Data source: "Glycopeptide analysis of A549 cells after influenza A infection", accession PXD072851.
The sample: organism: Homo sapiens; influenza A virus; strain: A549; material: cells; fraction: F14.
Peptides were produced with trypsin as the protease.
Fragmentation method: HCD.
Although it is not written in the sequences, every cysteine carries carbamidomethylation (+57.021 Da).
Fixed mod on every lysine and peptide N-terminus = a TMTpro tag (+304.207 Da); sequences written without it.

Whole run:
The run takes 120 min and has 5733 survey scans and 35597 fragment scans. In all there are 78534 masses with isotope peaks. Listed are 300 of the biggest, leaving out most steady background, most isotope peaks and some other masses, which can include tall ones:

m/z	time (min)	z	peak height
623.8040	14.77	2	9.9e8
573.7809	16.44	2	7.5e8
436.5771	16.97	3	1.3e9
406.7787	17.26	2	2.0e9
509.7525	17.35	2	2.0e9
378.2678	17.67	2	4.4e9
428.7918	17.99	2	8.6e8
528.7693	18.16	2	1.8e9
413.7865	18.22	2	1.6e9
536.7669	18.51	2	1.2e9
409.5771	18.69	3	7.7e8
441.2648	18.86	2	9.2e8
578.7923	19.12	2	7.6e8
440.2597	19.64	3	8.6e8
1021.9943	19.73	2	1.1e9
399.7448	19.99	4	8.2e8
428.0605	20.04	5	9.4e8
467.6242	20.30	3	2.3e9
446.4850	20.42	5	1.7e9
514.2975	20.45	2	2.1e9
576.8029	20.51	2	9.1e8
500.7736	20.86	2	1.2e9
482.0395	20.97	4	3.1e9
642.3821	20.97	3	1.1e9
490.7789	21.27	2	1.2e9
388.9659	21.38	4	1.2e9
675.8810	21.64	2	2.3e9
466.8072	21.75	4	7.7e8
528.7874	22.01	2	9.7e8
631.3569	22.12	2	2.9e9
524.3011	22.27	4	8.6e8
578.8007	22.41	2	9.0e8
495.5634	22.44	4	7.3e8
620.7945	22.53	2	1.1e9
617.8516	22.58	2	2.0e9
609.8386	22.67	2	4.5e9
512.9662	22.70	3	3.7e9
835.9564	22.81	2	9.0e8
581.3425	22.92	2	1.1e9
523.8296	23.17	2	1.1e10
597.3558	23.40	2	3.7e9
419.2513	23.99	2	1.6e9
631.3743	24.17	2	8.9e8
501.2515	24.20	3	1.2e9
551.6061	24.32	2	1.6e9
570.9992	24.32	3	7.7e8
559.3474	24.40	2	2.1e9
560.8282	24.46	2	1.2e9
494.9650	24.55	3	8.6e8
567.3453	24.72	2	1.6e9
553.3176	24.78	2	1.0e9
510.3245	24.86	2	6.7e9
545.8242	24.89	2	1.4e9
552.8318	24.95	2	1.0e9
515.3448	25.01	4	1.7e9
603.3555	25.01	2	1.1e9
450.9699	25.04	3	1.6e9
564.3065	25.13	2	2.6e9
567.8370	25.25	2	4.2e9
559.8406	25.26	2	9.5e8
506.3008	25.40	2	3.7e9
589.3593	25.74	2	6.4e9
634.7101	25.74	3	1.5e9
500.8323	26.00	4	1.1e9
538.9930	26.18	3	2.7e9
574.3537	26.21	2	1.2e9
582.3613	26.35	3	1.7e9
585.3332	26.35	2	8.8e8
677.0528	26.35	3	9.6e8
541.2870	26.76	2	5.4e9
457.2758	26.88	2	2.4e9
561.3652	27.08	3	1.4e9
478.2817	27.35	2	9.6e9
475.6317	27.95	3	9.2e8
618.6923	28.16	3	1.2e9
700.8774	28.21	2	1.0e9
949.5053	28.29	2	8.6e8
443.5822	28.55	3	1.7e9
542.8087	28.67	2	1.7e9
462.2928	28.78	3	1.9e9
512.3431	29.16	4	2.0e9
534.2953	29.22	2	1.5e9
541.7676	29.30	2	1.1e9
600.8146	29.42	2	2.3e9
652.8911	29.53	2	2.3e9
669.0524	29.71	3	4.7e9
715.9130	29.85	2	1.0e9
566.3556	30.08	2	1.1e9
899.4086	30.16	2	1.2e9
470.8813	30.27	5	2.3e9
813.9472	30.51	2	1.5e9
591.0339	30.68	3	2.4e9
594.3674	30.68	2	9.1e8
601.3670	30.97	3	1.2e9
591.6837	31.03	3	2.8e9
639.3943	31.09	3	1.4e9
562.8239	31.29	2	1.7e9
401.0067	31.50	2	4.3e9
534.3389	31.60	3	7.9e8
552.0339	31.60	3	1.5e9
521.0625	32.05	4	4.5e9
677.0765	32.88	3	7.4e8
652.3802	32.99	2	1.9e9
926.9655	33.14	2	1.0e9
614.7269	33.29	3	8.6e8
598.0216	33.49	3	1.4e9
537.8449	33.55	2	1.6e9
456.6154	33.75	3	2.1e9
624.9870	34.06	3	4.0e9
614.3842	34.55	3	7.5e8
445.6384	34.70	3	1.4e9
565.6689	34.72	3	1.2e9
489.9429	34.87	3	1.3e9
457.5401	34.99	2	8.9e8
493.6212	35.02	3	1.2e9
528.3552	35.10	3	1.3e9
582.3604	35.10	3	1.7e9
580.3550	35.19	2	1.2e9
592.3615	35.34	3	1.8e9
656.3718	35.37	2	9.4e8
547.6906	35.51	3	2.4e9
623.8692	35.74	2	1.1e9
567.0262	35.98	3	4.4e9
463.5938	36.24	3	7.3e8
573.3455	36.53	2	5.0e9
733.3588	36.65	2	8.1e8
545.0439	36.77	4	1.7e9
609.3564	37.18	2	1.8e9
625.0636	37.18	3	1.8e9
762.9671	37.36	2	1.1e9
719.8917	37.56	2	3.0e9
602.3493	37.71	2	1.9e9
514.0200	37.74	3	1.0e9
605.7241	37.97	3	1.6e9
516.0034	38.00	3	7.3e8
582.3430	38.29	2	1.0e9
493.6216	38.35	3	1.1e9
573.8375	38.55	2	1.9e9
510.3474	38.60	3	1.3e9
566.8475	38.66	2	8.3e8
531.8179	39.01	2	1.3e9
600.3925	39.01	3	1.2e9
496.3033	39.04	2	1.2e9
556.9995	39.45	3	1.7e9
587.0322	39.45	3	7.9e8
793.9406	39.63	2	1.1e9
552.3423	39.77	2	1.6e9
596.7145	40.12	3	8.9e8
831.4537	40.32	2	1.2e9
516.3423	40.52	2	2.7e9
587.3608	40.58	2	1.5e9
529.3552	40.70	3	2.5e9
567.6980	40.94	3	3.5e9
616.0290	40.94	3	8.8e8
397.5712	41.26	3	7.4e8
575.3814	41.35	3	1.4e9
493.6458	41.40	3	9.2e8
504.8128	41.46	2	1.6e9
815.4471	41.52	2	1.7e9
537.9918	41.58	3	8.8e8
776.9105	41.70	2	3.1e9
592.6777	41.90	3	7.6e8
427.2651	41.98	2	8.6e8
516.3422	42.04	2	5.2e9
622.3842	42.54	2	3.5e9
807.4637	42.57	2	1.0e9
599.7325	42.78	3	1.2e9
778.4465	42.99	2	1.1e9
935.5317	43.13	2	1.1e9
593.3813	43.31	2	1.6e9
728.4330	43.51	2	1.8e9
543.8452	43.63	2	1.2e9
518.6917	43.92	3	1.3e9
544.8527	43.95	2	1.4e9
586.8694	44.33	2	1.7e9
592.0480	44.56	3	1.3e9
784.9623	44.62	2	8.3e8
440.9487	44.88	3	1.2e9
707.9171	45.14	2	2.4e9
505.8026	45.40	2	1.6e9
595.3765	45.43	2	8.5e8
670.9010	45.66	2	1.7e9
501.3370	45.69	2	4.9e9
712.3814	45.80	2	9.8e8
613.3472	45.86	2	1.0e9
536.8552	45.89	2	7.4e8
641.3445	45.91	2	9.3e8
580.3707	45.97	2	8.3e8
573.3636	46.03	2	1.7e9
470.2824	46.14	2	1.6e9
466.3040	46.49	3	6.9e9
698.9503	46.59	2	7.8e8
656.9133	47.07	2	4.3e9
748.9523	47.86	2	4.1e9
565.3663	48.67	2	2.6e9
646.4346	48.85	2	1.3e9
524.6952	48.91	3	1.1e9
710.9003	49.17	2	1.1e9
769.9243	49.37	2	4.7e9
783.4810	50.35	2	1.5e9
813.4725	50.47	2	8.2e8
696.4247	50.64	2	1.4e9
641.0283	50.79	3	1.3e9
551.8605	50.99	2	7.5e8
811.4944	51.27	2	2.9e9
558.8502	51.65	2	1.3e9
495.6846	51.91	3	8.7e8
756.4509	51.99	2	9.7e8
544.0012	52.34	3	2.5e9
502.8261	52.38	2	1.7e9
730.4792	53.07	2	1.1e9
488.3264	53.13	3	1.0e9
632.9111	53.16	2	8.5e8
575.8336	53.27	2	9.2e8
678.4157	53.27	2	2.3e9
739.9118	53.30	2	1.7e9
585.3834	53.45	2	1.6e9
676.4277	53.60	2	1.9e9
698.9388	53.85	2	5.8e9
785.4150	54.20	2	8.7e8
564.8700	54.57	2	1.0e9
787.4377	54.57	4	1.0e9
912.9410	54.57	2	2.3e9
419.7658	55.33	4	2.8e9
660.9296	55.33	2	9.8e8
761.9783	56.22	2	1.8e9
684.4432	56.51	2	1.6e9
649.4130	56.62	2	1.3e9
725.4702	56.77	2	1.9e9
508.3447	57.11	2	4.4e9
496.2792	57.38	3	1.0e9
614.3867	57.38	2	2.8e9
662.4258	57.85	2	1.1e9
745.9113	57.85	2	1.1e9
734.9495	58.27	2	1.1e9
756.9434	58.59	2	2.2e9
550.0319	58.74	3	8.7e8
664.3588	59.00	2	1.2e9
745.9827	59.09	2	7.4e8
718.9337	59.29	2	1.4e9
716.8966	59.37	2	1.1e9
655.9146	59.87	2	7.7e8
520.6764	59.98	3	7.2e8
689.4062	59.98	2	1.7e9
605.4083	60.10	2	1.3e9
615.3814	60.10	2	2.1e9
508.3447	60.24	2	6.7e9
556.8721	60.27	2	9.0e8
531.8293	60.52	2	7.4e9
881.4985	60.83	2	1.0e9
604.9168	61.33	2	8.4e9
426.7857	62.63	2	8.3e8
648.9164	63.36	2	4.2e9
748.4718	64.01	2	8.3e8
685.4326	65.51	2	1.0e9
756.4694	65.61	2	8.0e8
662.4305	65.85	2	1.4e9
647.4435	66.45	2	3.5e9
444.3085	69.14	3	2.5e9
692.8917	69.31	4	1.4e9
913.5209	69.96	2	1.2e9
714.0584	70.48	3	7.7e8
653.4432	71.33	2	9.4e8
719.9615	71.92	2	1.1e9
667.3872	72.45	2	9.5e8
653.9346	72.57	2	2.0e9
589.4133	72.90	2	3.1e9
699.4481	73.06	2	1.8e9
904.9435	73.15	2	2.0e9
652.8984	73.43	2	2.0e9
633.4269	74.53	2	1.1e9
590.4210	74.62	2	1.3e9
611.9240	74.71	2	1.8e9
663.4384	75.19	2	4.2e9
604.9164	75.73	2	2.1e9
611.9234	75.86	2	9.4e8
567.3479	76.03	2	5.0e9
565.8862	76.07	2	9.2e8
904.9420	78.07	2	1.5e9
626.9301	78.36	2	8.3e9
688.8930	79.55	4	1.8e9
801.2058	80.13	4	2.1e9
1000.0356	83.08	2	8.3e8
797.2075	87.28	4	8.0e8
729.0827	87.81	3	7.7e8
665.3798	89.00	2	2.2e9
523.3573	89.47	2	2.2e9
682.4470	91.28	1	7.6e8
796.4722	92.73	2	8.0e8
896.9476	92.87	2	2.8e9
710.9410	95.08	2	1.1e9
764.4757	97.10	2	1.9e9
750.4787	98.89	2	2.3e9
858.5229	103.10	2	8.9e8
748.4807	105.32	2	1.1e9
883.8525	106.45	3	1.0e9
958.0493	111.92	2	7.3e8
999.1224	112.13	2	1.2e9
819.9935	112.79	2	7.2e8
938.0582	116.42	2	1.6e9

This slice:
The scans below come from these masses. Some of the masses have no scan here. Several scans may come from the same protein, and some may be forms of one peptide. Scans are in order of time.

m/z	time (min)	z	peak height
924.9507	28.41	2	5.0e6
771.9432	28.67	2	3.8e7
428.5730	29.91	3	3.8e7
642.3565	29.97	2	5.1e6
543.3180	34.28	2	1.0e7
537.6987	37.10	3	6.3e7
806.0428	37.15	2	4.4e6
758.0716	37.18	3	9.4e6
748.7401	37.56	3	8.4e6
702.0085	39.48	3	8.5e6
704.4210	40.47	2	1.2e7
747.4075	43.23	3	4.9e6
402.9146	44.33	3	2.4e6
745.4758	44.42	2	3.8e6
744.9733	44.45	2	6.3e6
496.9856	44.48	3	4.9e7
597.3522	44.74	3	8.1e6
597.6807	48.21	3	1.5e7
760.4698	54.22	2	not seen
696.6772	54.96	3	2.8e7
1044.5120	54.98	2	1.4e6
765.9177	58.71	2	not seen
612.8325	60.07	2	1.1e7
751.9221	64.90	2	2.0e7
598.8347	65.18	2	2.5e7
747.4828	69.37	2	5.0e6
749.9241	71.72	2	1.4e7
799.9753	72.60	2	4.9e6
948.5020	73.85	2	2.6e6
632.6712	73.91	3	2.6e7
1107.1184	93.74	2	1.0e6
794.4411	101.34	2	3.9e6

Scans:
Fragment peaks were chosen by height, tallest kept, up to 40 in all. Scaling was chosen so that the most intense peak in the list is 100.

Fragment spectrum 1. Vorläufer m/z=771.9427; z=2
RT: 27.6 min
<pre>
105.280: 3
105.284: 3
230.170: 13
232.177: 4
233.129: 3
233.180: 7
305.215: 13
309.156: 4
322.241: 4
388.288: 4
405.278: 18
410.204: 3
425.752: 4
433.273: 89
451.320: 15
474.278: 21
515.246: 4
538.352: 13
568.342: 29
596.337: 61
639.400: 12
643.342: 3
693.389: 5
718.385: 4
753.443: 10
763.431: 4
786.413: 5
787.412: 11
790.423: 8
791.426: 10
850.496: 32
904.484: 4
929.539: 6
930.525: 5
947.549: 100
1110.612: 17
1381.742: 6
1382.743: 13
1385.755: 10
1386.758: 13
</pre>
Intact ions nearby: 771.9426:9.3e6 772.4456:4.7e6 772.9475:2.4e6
What each peak is: intact tag 305.215 | internal PPN 309.156 | a1 405.278 | internal PPNT 410.204 | y5++ 425.752 | b1 433.273 | y1 451.320 | y6++ 474.278 | y2 538.352 | a2 568.342 | b2 596.337 | y3 639.400 | b3 693.389 | y4 753.443 | p-NH3++ 763.431 | y5 850.496 | b5 904.484 | y6-H2O 929.539 | y6-NH3 930.525 | y6 947.549 | y7 1110.612
Plausible peptides:
- QYPPNTSK (0.99)
Source protein: Nicotinamide phosphoribosyltransferase (NAMPT, P43490)

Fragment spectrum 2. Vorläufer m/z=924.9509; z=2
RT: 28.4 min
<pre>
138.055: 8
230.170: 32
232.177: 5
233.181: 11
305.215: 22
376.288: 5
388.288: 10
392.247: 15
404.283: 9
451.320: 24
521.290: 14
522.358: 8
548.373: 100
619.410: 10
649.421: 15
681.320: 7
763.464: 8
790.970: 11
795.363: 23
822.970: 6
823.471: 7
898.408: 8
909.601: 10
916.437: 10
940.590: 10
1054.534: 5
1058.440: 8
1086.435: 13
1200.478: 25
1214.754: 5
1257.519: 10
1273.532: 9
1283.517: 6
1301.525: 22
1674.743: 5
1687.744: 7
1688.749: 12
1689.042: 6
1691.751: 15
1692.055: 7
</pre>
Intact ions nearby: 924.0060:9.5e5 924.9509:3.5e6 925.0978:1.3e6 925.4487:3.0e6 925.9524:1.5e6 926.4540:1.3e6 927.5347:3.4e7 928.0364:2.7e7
What each peak is: intact tag 305.215 | b1 392.247 | y1 451.320 | b2 521.290 | y2 548.373 | y3 649.421 | b3 681.320 | y4 763.464 | b4 795.363 | p-NH3++ 916.437 | y6 1054.534 | a6 1058.440 | b6 1086.435 | b7 1200.478 | a8 1273.532 | b8-H2O 1283.517 | b8 1301.525
Plausible peptides:
- SECNMCNTPK (0.99)
Source protein: Zinc finger Ran-binding domain-containing protein 2 (ZRANB2, O95218)

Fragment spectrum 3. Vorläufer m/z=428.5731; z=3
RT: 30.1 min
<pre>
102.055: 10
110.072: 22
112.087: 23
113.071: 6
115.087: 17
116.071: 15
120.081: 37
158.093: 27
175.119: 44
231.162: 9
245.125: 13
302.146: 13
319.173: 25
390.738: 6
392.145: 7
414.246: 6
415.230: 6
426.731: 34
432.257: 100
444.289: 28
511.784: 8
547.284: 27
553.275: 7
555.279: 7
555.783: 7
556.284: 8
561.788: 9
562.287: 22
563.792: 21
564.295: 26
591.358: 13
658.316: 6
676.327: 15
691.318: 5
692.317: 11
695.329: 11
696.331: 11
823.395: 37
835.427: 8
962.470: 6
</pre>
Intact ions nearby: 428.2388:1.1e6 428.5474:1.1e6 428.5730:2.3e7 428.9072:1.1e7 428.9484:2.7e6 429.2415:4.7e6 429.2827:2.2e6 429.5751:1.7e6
What each peak is: imm. E 102.055 | imm. R-NH3 112.087 | imm. F 120.081 | y1-NH3 158.093 | y1 175.119 | b1++ 231.162 | y2-NH3 245.125 | y3-NH3 302.146 | y3 319.173 | internal FED 392.145 | y4-H2O 414.246 | y4-NH3 415.230 | b4++ 426.731 | y4 432.257 | b6++ 511.784 | y5 547.284 | b2-NH3 591.358 | y6-H2O 658.316 | y6 676.327 | y7 823.395 | b4-NH3 835.427
Plausible peptides:
- RFEDLGSR (0.99)
Source protein: YLP motif-containing protein 1 (YLPM1, P49750)

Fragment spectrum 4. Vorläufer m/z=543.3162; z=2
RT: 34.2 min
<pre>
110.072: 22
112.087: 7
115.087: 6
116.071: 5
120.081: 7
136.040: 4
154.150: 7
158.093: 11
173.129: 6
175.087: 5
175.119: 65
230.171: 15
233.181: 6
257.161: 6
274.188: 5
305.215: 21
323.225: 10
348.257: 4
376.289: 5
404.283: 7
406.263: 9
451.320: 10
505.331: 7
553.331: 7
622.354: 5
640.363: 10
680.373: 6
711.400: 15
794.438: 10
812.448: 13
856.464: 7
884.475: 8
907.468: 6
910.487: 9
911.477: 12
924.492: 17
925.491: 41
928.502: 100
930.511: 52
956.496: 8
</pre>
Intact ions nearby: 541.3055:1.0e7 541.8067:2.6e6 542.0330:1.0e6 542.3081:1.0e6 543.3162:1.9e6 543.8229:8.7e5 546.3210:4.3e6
What each peak is: imm. R-NH3 112.087 | imm. F 120.081 | y1-NH3 158.093 | y1 175.119 | y2-NH3 257.161 | y2 274.188 | intact tag 305.215 | b1 406.263 | b2 553.331 | b3-H2O 622.354 | b3 640.363 | y6 680.373 | b4 711.400 | b5-H2O 794.438 | b5 812.448
Plausible peptides:
- TFSATVR (0.99)
Source protein: Calcium-regulated heat-stable protein 1 (CARHSP1, Q9Y2V2)

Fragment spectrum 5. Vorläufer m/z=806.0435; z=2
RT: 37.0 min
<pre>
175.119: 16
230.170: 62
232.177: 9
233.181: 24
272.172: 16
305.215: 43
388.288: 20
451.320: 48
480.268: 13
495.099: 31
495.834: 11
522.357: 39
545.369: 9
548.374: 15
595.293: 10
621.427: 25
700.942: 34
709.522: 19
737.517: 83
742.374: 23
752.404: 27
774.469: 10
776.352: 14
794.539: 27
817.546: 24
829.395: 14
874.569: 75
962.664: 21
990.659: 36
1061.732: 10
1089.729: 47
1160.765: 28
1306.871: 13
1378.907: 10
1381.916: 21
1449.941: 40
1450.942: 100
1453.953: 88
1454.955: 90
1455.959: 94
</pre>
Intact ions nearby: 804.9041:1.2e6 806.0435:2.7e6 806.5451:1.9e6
What each peak is: intact tag 305.215 | y1 451.320 | b4++ 495.834 | y2 522.357 | b5++ 545.369 | y3 621.427 | a1 709.522 | b1 737.517 | b2 794.539 | y5 817.546 | y6 874.569 | a4 962.664 | b4 990.659 | a5 1061.732 | b5 1089.729 | b6 1160.765
Plausible peptides:
- KGPVVAK (0.98)
Source protein: YLP motif-containing protein 1 (YLPM1, P49750)

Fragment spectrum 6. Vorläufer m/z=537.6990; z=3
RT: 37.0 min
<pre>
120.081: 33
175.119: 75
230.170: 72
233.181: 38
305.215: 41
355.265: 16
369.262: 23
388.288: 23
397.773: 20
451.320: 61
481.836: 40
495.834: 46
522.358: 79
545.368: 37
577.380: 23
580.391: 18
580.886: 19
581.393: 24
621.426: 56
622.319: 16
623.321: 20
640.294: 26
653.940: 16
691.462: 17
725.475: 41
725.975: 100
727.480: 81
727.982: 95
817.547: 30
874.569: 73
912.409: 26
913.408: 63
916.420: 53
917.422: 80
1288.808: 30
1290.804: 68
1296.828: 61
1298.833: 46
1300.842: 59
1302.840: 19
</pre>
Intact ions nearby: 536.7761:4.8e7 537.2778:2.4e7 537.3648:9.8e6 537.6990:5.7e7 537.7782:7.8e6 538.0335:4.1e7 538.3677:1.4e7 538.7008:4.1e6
Same neutral mass as scan 5, in a different charge state and at about the same time. The peaks in common include scan 5's b4++, b5++, y1, y2, y3, y5 and y6.
What each peak is: intact tag 305.215 | b1++ 369.262 | b2++ 397.773 | y1 451.320 | b4++ 495.834 | y2 522.358 | b5++ 545.368 | b6++ 580.886 | b6++ isotope 581.393 | y3 621.426 | y5 817.547 | y6 874.569
Plausible peptides:
- KGPVVAK (0.99)
Source protein: YLP motif-containing protein 1 (YLPM1, P49750)

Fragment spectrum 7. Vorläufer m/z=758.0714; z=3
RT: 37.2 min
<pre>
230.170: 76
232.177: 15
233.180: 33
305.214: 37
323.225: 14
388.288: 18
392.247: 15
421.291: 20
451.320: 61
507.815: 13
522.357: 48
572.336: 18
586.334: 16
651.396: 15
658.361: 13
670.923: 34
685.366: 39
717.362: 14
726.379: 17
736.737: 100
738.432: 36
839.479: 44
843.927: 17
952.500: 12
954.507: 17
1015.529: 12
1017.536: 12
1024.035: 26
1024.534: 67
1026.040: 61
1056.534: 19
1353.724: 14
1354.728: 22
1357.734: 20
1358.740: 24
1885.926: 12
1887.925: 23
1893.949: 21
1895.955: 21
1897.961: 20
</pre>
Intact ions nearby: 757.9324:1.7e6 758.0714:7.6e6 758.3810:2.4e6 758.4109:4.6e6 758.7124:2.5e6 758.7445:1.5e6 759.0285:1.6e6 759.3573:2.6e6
What each peak is: intact tag 305.214 | b1 392.247 | y1 451.320 | y2 522.357 | b4++ 586.334 | y3 651.396 | b6++ 717.362 | p-CH4SO+++ 736.737 | y4 738.432 | y5 839.479 | y6 954.507
Plausible peptides:
- SKW[Dioxidation]EM[Oxidation]DTSEAK (0.90)
Source protein: YLP motif-containing protein 1 (YLPM1, P49750)

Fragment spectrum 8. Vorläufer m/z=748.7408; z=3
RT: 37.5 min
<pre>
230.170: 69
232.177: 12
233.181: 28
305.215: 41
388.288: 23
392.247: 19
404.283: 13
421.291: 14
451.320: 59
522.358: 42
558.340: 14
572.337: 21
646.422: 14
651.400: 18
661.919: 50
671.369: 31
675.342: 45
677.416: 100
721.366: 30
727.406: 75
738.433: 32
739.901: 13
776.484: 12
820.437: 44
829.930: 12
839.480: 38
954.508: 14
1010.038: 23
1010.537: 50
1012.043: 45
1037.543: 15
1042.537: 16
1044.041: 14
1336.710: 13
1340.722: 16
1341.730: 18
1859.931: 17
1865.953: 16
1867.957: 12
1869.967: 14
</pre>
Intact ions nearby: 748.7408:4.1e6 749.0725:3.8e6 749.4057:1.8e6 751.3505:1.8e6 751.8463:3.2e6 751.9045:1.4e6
Compared with scan 7, this peptide measures about 27.99 Da lighter. The peaks in common include that scan's b1, y1, y2, y3, y4, y5 and y6. Moved by the same mass, divided by the ion's charge: that scan's b4++ to 572.337.
What each peak is: intact tag 305.215 | b1 392.247 | y1 451.320 | y2 522.358 | b4++ 572.337 | y3 651.400 | p-CH4SO+++ 727.406 | y4 738.433 | y5 839.480 | y6 954.508 | y7-CH4SO 1037.543 | b6-CH4SO 1341.730
Plausible peptides:
- SKW[Trp->Kynurenin]EM[Oxidation]DTSEAK (0.90)
Source protein: YLP motif-containing protein 1 (YLPM1, P49750)

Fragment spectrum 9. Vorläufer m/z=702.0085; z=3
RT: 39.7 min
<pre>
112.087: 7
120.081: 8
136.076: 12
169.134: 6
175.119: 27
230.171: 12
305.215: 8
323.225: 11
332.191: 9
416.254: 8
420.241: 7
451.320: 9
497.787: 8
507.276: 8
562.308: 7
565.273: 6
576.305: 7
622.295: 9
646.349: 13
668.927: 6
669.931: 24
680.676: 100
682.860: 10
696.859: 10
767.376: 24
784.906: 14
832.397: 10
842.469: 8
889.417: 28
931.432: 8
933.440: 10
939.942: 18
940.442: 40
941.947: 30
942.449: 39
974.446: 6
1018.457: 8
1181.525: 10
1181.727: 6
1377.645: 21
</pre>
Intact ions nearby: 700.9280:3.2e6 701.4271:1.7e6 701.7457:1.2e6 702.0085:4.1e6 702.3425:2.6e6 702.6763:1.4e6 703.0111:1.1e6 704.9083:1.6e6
What each peak is: imm. R-NH3 112.087 | imm. F 120.081 | imm. Y 136.076 | y1 175.119 | intact tag 305.215 | b3++ 332.191 | b2 507.276 | y5 565.273 | b7++ 576.305 | b3-NH3 646.349 | p-CH4SO+++ 680.676 | b10++ 696.859 | y8-CH4SO 832.397 | b5-NH3 842.469 | y9-CH4SO 889.417 | y10-CH4SO 1018.457 | y11-CH4SO 1181.525 | y13-CH4SO 1377.645
Plausible peptides:
- SDRPVYEGPSM[Oxidation]FGGER (0.90)
Source protein: YLP motif-containing protein 1 (YLPM1, P49750)

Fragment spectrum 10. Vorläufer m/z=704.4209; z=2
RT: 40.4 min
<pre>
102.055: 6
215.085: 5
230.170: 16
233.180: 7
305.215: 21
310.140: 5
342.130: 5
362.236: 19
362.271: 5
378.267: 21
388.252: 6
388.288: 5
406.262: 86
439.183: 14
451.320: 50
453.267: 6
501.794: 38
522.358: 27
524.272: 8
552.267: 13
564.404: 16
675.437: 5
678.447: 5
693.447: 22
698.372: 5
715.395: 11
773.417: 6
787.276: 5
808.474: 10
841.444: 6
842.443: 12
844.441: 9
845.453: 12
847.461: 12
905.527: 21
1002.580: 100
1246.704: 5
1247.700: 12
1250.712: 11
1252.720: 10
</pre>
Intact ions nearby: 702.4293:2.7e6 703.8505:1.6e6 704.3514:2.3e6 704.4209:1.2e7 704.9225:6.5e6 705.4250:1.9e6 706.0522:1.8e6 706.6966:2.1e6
What each peak is: imm. E 102.055 | intact tag 305.215 | internal PPD 310.140 | internal PDE 342.130 | a1 378.267 | b1 406.262 | internal PPDE 439.183 | y1 451.320 | y5++ 453.267 | y6++ 501.794 | internal PPDEI 552.267 | y2 564.404 | y3-H2O 675.437 | y3 693.447 | b4 715.395 | y4 808.474 | b5 844.441 | y5 905.527 | y6 1002.580
Plausible peptides:
- TPPDEIK (0.99)
Source protein: SCY1-like protein 2 (SCYL2, Q6P3W7)

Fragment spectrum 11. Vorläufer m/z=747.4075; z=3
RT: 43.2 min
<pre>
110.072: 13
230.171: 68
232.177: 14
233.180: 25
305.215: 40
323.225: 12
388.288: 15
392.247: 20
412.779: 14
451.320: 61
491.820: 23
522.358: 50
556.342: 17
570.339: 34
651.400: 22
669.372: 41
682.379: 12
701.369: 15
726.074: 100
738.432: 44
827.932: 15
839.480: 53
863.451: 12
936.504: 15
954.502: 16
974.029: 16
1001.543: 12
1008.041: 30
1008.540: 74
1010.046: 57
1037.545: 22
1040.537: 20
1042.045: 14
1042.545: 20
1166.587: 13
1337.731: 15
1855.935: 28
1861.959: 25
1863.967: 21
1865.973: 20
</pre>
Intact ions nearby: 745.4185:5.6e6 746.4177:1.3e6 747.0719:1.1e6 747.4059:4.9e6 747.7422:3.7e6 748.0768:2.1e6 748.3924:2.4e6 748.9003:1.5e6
Against scan 8, the neutral mass is about 4.00 Da lighter. Recurring here: scan 8's b1, y1, y2, y3, y4, y5 and y6. Shifted by that mass, divided by the ion's charge: scan 8's b4++ to 570.339.
What each peak is: intact tag 305.215 | b1 392.247 | b2++ 412.779 | y1 451.320 | y2 522.358 | b4++ 570.339 | y3 651.400 | b6++ 701.369 | p-CH4SO+++ 726.074 | y4 738.432 | y5 839.480 | y6-H2O 936.504 | y6 954.502 | y7-CH4SO 1037.545 | y8-CH4SO 1166.587 | b6-CH4SO 1337.731
Plausible peptides:
- SKWEM[Oxidation]DTSEAK (0.99)
Source protein: YLP motif-containing protein 1 (YLPM1, P49750)

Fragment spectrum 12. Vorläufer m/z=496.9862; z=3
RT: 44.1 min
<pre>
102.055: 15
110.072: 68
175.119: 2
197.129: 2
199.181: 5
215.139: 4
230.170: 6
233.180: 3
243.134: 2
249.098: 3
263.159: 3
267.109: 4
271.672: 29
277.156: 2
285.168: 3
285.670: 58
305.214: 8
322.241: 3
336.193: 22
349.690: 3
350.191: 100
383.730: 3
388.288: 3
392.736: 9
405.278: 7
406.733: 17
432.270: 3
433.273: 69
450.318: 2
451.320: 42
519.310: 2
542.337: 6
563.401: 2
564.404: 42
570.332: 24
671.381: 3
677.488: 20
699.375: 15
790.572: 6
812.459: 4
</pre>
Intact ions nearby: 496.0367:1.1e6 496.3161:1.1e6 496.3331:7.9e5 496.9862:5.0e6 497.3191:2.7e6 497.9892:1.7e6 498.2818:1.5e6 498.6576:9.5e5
What each peak is: imm. E 102.055 | imm. H 110.072 | internal EI-CO 215.139 | internal EI 243.134 | internal HE-H2O 249.098 | internal HE 267.109 | b2-NH3++ 277.156 | b2++ 285.670 | intact tag 305.214 | b3++ 350.191 | a1 405.278 | b4++ 406.733 | b1 433.273 | y1 451.320 | a2 542.337 | y2 564.404 | b2 570.332 | a3 671.381 | y3 677.488 | b3 699.375 | y4 790.572 | b4 812.459
Plausible peptides:
- QHEIILK (0.99)
Source protein: YLP motif-containing protein 1 (YLPM1, P49750)

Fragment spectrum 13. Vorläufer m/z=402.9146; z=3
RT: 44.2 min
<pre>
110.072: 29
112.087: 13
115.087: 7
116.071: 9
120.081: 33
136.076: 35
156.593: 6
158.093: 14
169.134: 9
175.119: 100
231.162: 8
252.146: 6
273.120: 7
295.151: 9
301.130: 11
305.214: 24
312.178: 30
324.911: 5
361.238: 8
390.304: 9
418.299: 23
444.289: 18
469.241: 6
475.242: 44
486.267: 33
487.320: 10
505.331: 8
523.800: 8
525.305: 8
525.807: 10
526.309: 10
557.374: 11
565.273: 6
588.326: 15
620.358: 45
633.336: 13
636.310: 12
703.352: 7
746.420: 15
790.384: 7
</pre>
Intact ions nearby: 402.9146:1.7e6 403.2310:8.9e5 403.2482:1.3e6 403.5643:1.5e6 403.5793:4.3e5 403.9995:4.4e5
What each peak is: imm. R-NH3 112.087 | imm. F 120.081 | y1-NH3 158.093 | y1 175.119 | b1++ 231.162 | y2-NH3 273.120 | intact tag 305.214 | b3++ 361.238 | y4-NH3 469.241 | y4 486.267 | b2-NH3 557.374 | y5 633.336 | y6 746.420
Plausible peptides:
- RLFPVDR (0.99)
Source protein: Dolichyl pyrophosphate Man9GlcNAc2 alpha-1,3-glucosyltransferase (ALG6, Q9Y672)
Likely co-fragmented peptide: LSDLYHR [z=3] - y2 312.178 | y3 475.242 | b2 505.331 | y4 588.326 | b3 620.358 | y5 703.352 | y6 790.384

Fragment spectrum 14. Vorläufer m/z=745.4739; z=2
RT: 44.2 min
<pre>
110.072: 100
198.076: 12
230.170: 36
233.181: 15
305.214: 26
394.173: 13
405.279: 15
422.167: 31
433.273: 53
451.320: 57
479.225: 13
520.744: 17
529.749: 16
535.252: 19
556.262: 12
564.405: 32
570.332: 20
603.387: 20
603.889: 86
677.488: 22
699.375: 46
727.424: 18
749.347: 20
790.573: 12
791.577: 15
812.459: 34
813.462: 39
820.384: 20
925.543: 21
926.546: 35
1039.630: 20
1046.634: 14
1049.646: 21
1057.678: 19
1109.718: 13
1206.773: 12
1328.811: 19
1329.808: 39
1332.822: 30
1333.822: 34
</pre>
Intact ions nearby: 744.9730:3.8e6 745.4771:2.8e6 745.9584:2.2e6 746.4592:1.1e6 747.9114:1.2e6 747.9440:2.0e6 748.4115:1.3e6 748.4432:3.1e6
What each peak is: imm. H 110.072 | intact tag 305.214 | a1 405.279 | b1 433.273 | y1 451.320 | y2 564.405 | b2 570.332 | y3 677.488 | b3 699.375 | y4 790.573 | y4 isotope 791.577 | b4 812.459 | b4 isotope 813.462 | b5 925.543 | b5 isotope 926.546
Plausible peptides:
- QHEIILK via the M+1 peak (0.99)
Source protein: YLP motif-containing protein 1 (YLPM1, P49750)

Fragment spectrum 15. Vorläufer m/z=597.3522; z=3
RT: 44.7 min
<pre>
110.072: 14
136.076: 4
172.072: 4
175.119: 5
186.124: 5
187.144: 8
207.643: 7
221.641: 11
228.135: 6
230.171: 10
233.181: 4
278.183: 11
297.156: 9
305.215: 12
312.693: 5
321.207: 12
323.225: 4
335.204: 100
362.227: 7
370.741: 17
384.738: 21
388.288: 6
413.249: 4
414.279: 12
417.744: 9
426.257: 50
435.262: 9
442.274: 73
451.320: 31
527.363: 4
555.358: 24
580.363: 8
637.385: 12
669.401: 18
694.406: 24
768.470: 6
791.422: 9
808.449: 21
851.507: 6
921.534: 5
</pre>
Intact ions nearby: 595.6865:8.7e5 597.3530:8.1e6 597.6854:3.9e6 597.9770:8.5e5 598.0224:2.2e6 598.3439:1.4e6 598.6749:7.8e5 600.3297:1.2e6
What each peak is: imm. H 110.072 | internal NG 172.072 | b1++ 221.641 | internal IN 228.135 | b2++ 278.183 | intact tag 305.215 | b3++ 335.204 | b4++ 384.738 | a1 414.279 | b5-H2O++ 426.257 | b5++ 435.262 | b1 442.274 | y1 451.320 | a2 527.363 | b2 555.358 | y2 580.363 | y3 637.385 | b3 669.401 | y4 694.406 | b4 768.470 | y5-NH3 791.422 | y5 808.449 | b5-H2O 851.507 | y6 921.534
Plausible peptides:
- HINVTINGGEK (0.99)
Source protein: Multidrug resistance-associated protein 1 (ABCC1, P33527)

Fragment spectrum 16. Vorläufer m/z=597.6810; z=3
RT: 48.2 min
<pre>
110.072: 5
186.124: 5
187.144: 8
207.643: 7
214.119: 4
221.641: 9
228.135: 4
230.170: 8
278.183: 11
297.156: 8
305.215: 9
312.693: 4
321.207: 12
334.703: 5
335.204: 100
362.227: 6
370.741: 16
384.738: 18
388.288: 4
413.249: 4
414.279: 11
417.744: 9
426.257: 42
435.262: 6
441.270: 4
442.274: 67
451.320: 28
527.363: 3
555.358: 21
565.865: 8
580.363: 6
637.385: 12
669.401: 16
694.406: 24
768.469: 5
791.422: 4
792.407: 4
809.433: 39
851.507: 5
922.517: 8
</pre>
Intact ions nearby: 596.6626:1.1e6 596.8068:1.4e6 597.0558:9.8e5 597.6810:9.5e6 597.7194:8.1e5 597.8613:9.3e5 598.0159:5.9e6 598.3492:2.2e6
Against scan 15, the neutral mass is about 0.99 Da heavier. Shared peaks include scan 15's b3++, b4, b4++, b5++, y1, y2, y3 and y4. Moved by the same mass: scan 15's y5 to 809.433, y6 to 922.517.
What each peak is: imm. H 110.072 | internal NV-CO 186.124 | internal NV 214.119 | b1++ 221.641 | internal IN 228.135 | b2++ 278.183 | intact tag 305.215 | b3++ 335.204 | b4++ 384.738 | a1 414.279 | b5-H2O++ 426.257 | b5++ 435.262 | b1 442.274 | y1 451.320 | a2 527.363 | b2 555.358 | y2 580.363 | y3 637.385 | b3 669.401 | y4 694.406 | b4 768.469 | y5-H2O 791.422 | y5-NH3 792.407 | y5 809.433 | b5-H2O 851.507 | y6 922.517
Plausible peptides:
- HINVTIN[Deamidated]GGEK (0.99)
Source protein: Multidrug resistance-associated protein 1 (ABCC1, P33527)

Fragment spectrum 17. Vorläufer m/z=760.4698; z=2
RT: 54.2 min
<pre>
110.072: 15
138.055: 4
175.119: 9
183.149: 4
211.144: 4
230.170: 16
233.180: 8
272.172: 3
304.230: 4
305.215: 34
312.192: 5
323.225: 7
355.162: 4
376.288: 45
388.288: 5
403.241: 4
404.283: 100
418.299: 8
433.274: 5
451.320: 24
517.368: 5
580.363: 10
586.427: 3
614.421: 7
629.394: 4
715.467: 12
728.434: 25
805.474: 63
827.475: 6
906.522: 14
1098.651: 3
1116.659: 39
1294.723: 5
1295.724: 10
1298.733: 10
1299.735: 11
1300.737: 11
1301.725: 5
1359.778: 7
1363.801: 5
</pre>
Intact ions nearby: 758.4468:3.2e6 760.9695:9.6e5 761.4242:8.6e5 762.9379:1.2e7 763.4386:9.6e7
What each peak is: internal PL-CO 183.149 | internal PL 211.144 | intact tag 305.215 | internal PLT 312.192 | internal PQE 355.162 | a1 376.288 | y4++ 403.241 | b1 404.283 | y1 451.320 | y2 580.363 | a3 586.427 | b3 614.421 | b4 715.467 | y4 805.474 | y5 906.522 | y7-H2O 1098.651 | y7 1116.659
Plausible peptides:
- VPLTPQEK (0.98)
Source protein: N-acetylgalactosaminyltransferase 7 (GALNT7, Q86SF2)

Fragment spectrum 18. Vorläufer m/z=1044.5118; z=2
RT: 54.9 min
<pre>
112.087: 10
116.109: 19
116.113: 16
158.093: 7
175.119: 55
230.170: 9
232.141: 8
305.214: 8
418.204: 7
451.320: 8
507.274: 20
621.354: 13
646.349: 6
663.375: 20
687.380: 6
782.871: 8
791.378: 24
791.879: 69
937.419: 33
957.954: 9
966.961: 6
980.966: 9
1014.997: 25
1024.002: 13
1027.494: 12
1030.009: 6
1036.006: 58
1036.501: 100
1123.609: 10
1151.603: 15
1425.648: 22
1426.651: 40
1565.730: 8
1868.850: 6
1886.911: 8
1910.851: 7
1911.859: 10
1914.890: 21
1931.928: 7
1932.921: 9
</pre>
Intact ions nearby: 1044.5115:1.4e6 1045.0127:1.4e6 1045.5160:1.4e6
What each peak is: imm. R-NH3 112.087 | y1-NH3 158.093 | y1 175.119 | intact tag 305.214 | y4 418.204 | b2 507.274 | b3-NH3 646.349 | b3 663.375 | y14-NH3++ 782.871 | y14++ 791.378 | y9 937.419 | p-NH3++ 1036.006 | p-NH3++ isotope 1036.501 | a7 1123.609 | b7 1151.603 | y13 1425.648
Plausible peptides:
- SDRPVYEGPSMFGGER (0.90)
Source protein: YLP motif-containing protein 1 (YLPM1, P49750)

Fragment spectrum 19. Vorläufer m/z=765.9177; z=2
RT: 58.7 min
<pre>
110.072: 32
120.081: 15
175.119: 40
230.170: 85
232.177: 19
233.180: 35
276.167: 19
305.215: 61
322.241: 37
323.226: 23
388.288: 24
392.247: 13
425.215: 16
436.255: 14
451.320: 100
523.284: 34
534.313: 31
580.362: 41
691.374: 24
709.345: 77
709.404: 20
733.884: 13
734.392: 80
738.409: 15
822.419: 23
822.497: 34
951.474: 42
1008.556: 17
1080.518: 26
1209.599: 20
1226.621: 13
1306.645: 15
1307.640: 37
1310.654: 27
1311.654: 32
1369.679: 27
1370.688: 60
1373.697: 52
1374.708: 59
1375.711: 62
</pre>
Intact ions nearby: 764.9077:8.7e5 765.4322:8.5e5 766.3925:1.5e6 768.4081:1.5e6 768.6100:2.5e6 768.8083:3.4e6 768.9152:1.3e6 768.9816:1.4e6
What each peak is: intact tag 305.215 | y1 451.320 | b1 523.284 | y2 580.362 | b3 709.345 | y3 709.404 | y4 822.497 | b5 951.474 | y6 1008.556 | b6 1080.518
Plausible peptides:
- W[Dioxidation]ADLEEK (0.90)
Source protein: YLP motif-containing protein 1 (YLPM1, P49750)

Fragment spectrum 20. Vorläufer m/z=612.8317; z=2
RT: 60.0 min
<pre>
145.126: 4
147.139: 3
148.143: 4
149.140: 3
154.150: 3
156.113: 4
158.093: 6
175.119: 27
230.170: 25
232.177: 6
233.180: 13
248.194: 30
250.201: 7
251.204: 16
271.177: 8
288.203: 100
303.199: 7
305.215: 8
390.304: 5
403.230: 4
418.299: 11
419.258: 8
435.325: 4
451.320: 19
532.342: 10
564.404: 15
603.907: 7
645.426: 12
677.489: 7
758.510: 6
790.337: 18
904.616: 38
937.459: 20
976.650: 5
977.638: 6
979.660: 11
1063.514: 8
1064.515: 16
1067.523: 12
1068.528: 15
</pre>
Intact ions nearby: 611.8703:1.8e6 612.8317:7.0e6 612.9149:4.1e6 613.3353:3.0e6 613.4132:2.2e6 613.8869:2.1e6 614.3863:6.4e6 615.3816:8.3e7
What each peak is: y1-NH3 158.093 | y1 175.119 | y2-NH3 271.177 | y2 288.203 | intact tag 305.215 | a1 390.304 | y3 403.230 | b1 418.299 | y6-NH3 790.337 | b5 937.459
Plausible peptides:
- IW[Dioxidation]GEDLR (0.85)
- something unlisted (0.15)
Source protein: Nicotinamide phosphoribosyltransferase (NAMPT, P43490)

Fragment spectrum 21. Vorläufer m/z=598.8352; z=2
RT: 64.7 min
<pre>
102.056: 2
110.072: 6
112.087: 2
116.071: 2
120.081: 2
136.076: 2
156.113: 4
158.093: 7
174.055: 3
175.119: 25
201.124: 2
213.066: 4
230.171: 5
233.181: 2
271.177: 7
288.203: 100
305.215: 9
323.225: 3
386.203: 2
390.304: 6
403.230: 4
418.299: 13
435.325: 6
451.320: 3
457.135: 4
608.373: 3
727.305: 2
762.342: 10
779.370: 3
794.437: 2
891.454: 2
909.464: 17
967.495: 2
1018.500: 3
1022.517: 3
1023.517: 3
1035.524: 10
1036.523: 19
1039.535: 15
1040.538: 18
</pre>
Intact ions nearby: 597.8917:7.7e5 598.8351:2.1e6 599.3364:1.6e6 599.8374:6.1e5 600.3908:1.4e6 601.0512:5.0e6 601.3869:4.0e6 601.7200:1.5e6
Against scan 20, the neutral mass is about 27.99 Da lighter. The peaks in common include that scan's b1, y1, y2 and y3. Shifted by that mass: that scan's b5 to 909.464.
What each peak is: imm. E 102.056 | imm. R-NH3 112.087 | y1-NH3 158.093 | y1 175.119 | y2-NH3 271.177 | y2 288.203 | intact tag 305.215 | y3-NH3 386.203 | a1 390.304 | y3 403.230 | b1 418.299 | b2 608.373 | y6-NH3 762.342 | y6 779.370 | b4 794.437 | b5-H2O 891.454 | b5 909.464
Plausible peptides:
- IW[Trp->Kynurenin]GEDLR (0.90)
Source protein: Nicotinamide phosphoribosyltransferase (NAMPT, P43490)

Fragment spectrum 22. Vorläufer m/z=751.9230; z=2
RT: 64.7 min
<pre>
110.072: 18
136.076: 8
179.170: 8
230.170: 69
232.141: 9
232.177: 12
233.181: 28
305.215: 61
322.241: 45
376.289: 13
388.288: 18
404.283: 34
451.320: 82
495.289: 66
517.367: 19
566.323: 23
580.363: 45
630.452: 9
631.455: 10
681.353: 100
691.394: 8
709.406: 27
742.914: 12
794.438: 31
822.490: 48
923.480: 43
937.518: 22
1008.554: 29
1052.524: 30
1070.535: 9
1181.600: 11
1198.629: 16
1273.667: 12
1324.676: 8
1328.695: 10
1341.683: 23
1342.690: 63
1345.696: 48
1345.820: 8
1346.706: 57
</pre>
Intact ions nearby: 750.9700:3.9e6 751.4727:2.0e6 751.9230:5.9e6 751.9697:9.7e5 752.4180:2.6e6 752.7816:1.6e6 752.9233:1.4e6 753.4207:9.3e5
Compared with scan 19, the neutral mass is about 27.99 Da lighter. Shared peaks include scan 19's y1, y2, y3, y4 and y6. Moved by the same mass: scan 19's b1 to 495.289, b3 to 681.353, b5 to 923.480, b6 to 1052.524.
What each peak is: intact tag 305.215 | y1 451.320 | b1 495.289 | b2 566.323 | y2 580.363 | b3 681.353 | y3-H2O 691.394 | y3 709.406 | p-H2O++ 742.914 | b4 794.438 | y4 822.490 | b5 923.480 | y5 937.518 | y6 1008.554 | b6 1052.524
Plausible peptides:
- W[Trp->Kynurenin]ADLEEK (0.90)
Source protein: YLP motif-containing protein 1 (YLPM1, P49750)

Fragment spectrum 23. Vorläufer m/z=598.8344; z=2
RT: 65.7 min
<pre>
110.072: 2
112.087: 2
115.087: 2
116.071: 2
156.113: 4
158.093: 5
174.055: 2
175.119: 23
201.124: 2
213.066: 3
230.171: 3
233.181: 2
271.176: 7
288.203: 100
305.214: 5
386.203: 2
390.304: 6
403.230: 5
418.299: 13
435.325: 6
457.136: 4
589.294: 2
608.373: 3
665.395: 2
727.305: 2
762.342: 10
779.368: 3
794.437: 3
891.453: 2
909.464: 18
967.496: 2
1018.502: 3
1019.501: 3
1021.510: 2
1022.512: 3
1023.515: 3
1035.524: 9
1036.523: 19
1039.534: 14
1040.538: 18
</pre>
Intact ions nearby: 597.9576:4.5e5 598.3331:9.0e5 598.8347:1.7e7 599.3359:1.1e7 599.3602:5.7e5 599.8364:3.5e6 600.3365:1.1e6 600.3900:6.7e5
Same precursor as scan 21. The peaks in common include scan 21's b1, b2, b4, b5, y1, y2, y3 and y6.
What each peak is: imm. R-NH3 112.087 | y1-NH3 158.093 | y1 175.119 | y2-NH3 271.176 | y2 288.203 | intact tag 305.214 | y3-NH3 386.203 | a1 390.304 | y3 403.230 | b1 418.299 | y5 589.294 | b2 608.373 | b3 665.395 | y6-NH3 762.342 | y6 779.368 | b4 794.437 | b5-H2O 891.453 | b5 909.464
Plausible peptides:
- IW[Trp->Kynurenin]GEDLR (0.90)
Source protein: Nicotinamide phosphoribosyltransferase (NAMPT, P43490)

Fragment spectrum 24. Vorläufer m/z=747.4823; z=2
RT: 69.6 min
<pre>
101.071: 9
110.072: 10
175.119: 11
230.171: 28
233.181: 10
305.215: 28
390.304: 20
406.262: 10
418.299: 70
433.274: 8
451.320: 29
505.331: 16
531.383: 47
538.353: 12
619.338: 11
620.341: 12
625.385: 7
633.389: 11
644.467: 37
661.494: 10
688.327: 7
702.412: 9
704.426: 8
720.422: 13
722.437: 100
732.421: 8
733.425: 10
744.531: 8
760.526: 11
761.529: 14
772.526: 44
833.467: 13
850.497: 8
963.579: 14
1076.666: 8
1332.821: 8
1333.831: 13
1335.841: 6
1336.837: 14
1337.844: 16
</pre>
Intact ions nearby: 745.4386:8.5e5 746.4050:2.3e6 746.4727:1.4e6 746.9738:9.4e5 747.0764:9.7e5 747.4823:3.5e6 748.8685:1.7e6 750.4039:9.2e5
What each peak is: imm. Q 101.071 | intact tag 305.215 | a1 390.304 | b1 418.299 | y1 451.320 | b2 531.383 | y2 538.353 | y3 625.385 | b3 644.467 | y4-H2O 704.426 | y4 722.437 | a4 744.531 | b4 772.526 | y5-NH3 833.467 | y5 850.497 | y6 963.579 | y7 1076.666
Plausible peptides:
- LILQPSSK (0.99)
Source protein: Dolichyl pyrophosphate Man9GlcNAc2 alpha-1,3-glucosyltransferase (ALG6, Q9Y672)

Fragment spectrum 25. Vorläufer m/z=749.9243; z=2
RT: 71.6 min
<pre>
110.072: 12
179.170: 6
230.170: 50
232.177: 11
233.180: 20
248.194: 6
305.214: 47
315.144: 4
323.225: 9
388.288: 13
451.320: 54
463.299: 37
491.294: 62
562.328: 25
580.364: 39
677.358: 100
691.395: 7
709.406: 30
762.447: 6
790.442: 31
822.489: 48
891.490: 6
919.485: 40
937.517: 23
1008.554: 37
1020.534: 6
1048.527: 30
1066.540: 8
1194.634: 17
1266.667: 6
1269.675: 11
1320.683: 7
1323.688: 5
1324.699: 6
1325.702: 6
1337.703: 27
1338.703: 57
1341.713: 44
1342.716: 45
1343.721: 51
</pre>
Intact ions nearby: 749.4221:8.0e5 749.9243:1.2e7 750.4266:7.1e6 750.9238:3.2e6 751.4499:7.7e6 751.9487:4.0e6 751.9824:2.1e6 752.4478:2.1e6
Relative to scan 22, this peptide measures about 4.00 Da lighter. Recurring here: scan 22's y1, y2, y3, y4, y5 and y6. Shifted by that mass: scan 22's b1 to 491.294, b2 to 562.328, b3 to 677.358, b4 to 790.442, b5 to 919.485.
What each peak is: intact tag 305.214 | y1 451.320 | a1 463.299 | b1 491.294 | b2 562.328 | y2 580.364 | b3 677.358 | y3-H2O 691.395 | y3 709.406 | a4 762.447 | b4 790.442 | y4 822.489 | a5 891.490 | b5 919.485 | y5 937.517 | y6 1008.554 | a6 1020.534 | b6 1048.527
Plausible peptides:
- WADLEEK (0.99)
Source protein: YLP motif-containing protein 1 (YLPM1, P49750)

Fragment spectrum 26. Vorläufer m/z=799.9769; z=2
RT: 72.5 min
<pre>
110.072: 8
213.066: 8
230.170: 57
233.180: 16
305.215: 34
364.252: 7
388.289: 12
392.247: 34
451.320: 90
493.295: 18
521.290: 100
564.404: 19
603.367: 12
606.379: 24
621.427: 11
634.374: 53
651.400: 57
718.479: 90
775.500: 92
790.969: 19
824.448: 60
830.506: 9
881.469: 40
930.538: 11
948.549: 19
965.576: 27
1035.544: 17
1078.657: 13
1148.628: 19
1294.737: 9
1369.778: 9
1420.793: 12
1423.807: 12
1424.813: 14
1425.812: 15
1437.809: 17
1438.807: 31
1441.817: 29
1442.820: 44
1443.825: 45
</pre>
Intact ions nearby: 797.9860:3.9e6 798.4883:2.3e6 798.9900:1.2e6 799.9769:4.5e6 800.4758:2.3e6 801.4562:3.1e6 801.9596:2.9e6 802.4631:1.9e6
What each peak is: intact tag 305.215 | a1 364.252 | b1 392.247 | y1 451.320 | a2 493.295 | b2 521.290 | y2 564.404 | a3 606.379 | b3 634.374 | p-H2O++ 790.969 | y5-NH3 948.549 | y5 965.576 | b6 1035.544 | y6 1078.657 | b7 1148.628
Plausible peptides:
- SEIQCIIK (0.95)
Source protein: Cilia- and flagella-associated protein 47 (CFAP47, Q6ZTR5)

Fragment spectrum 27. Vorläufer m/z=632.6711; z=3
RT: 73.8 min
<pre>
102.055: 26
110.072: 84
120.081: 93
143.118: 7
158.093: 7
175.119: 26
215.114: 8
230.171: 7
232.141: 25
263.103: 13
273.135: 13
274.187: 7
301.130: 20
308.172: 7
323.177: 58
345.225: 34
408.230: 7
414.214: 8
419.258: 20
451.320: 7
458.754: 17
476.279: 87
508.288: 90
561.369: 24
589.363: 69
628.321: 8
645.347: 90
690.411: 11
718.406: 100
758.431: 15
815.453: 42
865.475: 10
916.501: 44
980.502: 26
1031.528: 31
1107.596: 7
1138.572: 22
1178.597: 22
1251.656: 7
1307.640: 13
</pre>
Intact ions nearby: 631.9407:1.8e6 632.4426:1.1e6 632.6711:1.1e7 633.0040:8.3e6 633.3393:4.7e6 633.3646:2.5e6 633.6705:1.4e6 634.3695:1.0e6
What each peak is: imm. E 102.055 | imm. H 110.072 | imm. F 120.081 | y1-NH3 158.093 | y1 175.119 | y2-NH3 215.114 | y2 232.141 | internal FD 263.103 | internal HY-CO 273.135 | internal HY 301.130 | internal GIH 308.172 | y5++ 323.177 | y3 345.225 | y7++ 408.230 | internal IHY 414.214 | b1 419.258 | y8++ 458.754 | b2 476.279 | y4 508.288 | a3 561.369 | b3 589.363 | y5-NH3 628.321 | y5 645.347 | a4 690.411 | b4 718.406 | y6 758.431 | y7 815.453 | b5 865.475 | y8 916.501 | b6 980.502 | y9 1031.528 | b8 1138.572 | y10 1178.597 | b9 1251.656 | y11 1307.640
Plausible peptides:
- NGLEFDTGIHYIGR (0.99)
Source protein: All-trans-retinol 13,14-reductase (RETSAT, Q6NUM9)

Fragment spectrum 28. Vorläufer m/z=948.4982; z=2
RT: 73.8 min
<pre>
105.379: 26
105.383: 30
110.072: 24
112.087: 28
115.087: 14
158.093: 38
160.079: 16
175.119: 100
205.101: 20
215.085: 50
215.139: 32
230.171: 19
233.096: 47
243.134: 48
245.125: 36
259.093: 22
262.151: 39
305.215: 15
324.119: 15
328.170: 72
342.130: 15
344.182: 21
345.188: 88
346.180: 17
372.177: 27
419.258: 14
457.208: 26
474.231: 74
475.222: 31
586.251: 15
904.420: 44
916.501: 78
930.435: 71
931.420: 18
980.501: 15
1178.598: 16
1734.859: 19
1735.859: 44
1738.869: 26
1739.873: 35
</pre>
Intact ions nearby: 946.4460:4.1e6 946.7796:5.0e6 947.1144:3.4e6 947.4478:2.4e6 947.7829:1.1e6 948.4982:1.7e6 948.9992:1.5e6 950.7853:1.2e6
Same neutral mass as scan 27, in a different charge state and at about the same time. Shared peaks include scan 27's b1, b6, y1, y8 and y10.
What each peak is: imm. H 110.072 | imm. R-NH3 112.087 | y1-NH3 158.093 | y1 175.119 | intact tag 305.215 | b1 419.258 | y8 916.501 | b6 980.501 | y10 1178.598
Plausible peptides:
- NGLEFDTGIHYIGR (0.90)
Source protein: All-trans-retinol 13,14-reductase (RETSAT, Q6NUM9)

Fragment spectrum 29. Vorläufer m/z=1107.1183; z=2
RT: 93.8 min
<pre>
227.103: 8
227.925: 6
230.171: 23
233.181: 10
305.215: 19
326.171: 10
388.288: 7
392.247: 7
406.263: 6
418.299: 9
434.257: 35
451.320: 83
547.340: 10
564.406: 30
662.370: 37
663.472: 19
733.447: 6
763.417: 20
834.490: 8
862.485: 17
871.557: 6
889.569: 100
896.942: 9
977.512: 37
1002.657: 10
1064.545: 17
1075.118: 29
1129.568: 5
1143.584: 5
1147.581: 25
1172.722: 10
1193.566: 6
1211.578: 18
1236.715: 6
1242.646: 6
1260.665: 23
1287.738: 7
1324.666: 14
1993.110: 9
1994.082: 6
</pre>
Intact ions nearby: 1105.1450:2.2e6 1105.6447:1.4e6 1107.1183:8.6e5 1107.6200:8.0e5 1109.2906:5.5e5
What each peak is: internal PE 227.103 | intact tag 305.215 | internal PEV 326.171 | a1 406.263 | b1 434.257 | y1 451.320 | b2 547.340 | y2 564.406 | b3 662.370 | y3 663.472 | b4 763.417 | a5 834.490 | b5 862.485 | y5-H2O 871.557 | y5 889.569 | b6 977.512 | y6 1002.657 | b7 1064.545 | p-CH4SO++ 1075.118 | b8-CH4SO 1147.581 | y8-CH4SO 1172.722 | b8-H2O 1193.566 | b8 1211.578 | y8 1236.715 | b9-CH4SO 1260.665 | b9 1324.666
Plausible peptides:
- ELDTVDSM[Oxidation]IPEVIK (0.99)
Source protein: Multidrug resistance-associated protein 1 (ABCC1, P33527)

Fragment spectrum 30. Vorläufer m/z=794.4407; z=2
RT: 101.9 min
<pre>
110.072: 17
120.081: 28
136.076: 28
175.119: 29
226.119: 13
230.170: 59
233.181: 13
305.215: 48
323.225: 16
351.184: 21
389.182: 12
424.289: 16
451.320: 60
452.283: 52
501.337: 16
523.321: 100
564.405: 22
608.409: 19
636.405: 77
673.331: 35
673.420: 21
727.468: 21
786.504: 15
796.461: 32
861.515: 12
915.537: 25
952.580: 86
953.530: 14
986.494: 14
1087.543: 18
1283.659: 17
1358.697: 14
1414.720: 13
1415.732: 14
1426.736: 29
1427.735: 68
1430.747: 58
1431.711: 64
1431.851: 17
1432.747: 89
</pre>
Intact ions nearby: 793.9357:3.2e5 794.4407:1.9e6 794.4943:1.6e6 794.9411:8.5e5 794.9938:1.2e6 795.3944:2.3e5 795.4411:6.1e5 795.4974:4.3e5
What each peak is: imm. F 120.081 | imm. Y 136.076 | y1 175.119 | intact tag 305.215 | b2 501.337 | y5 673.331 | b4 673.420 | b5 786.504 | y8 986.494 | y9 1087.543
Plausible peptides:
- PVTALEYTFSR (0.95)
Source protein: Sodium/potassium-transporting ATPase subunit beta-3 (ATP1B3, P54709)

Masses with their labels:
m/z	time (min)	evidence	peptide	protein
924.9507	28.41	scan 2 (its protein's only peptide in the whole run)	SECNMCNTPK	ZRANB2 (rests on one peptide)
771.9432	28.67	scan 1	QYPPNTSK	NAMPT
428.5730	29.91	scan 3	RFEDLGSR	YLPM1
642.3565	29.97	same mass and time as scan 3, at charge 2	RFEDLGSR	YLPM1
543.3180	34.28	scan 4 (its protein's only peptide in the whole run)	TFSATVR	CARHSP1 (rests on one peptide)
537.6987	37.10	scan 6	KGPVVAK	YLPM1
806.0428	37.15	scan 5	KGPVVAK	YLPM1
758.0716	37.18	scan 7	SKW[Dioxidation]EM[Oxidation]DTSEAK	YLPM1
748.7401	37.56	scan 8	SKW[Trp->Kynurenin]EM[Oxidation]DTSEAK	YLPM1
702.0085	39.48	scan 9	SDRPVYEGPSM[Oxidation]FGGER	YLPM1
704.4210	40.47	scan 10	TPPDEIK	SCYL2
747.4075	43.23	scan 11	SKWEM[Oxidation]DTSEAK	YLPM1
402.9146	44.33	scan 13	RLFPVDR	ALG6
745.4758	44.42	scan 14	QHEIILK via the M+1 peak	YLPM1
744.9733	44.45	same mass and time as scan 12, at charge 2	QHEIILK	YLPM1
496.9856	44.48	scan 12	QHEIILK	YLPM1
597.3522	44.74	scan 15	HINVTINGGEK	ABCC1
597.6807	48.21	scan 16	HINVTIN[Deamidated]GGEK	ABCC1
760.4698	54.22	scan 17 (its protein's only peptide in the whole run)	VPLTPQEK	GALNT7 (rests on one peptide)
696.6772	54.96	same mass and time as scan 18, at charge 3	SDRPVYEGPSMFGGER	YLPM1
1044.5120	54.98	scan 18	SDRPVYEGPSMFGGER	YLPM1
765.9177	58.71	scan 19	W[Dioxidation]ADLEEK	YLPM1
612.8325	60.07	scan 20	IW[Dioxidation]GEDLR	NAMPT
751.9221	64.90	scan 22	W[Trp->Kynurenin]ADLEEK	YLPM1
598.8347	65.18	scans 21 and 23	IW[Trp->Kynurenin]GEDLR	NAMPT
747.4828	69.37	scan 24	LILQPSSK	ALG6
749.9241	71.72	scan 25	WADLEEK	YLPM1
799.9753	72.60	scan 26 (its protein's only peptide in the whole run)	SEIQCIIK	CFAP47 (rests on one peptide)
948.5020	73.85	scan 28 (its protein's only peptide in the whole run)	NGLEFDTGIHYIGR	RETSAT (rests on one peptide)
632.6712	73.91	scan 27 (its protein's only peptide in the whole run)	NGLEFDTGIHYIGR	RETSAT (rests on one peptide)
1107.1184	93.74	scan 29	ELDTVDSM[Oxidation]IPEVIK	ABCC1
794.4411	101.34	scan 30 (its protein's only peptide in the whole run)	PVTALEYTFSR	ATP1B3 (rests on one peptide)

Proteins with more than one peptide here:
- Scans 1, 20, 21 and 23: 2 peptides of Nicotinamide phosphoribosyltransferase (NAMPT, P43490). These scans cover residues 25-32 and 290-296 of its 491 residues.
- Scans 3, 5, 6, 7, 8, 9, 11, 12, 14, 18, 19, 22 and 25: 6 peptides of YLP motif-containing protein 1 (YLPM1, P49750). These scans cover residues 318-324, 767-774, 1452-1458, 1770-1785, 2043-2053 and 2101-2107 of its 2146 residues.
- Scans 13 and 24: 2 peptides of Dolichyl pyrophosphate Man9GlcNAc2 alpha-1,3-glucosyltransferase (ALG6, Q9Y672). These scans cover residues 262-268 and 316-323 of its 507 residues.
- Scans 15, 16 and 29: 2 peptides of Multidrug resistance-associated protein 1 (ABCC1, P33527). These scans cover residues 1079-1092 and 1312-1322 of its 1531 residues.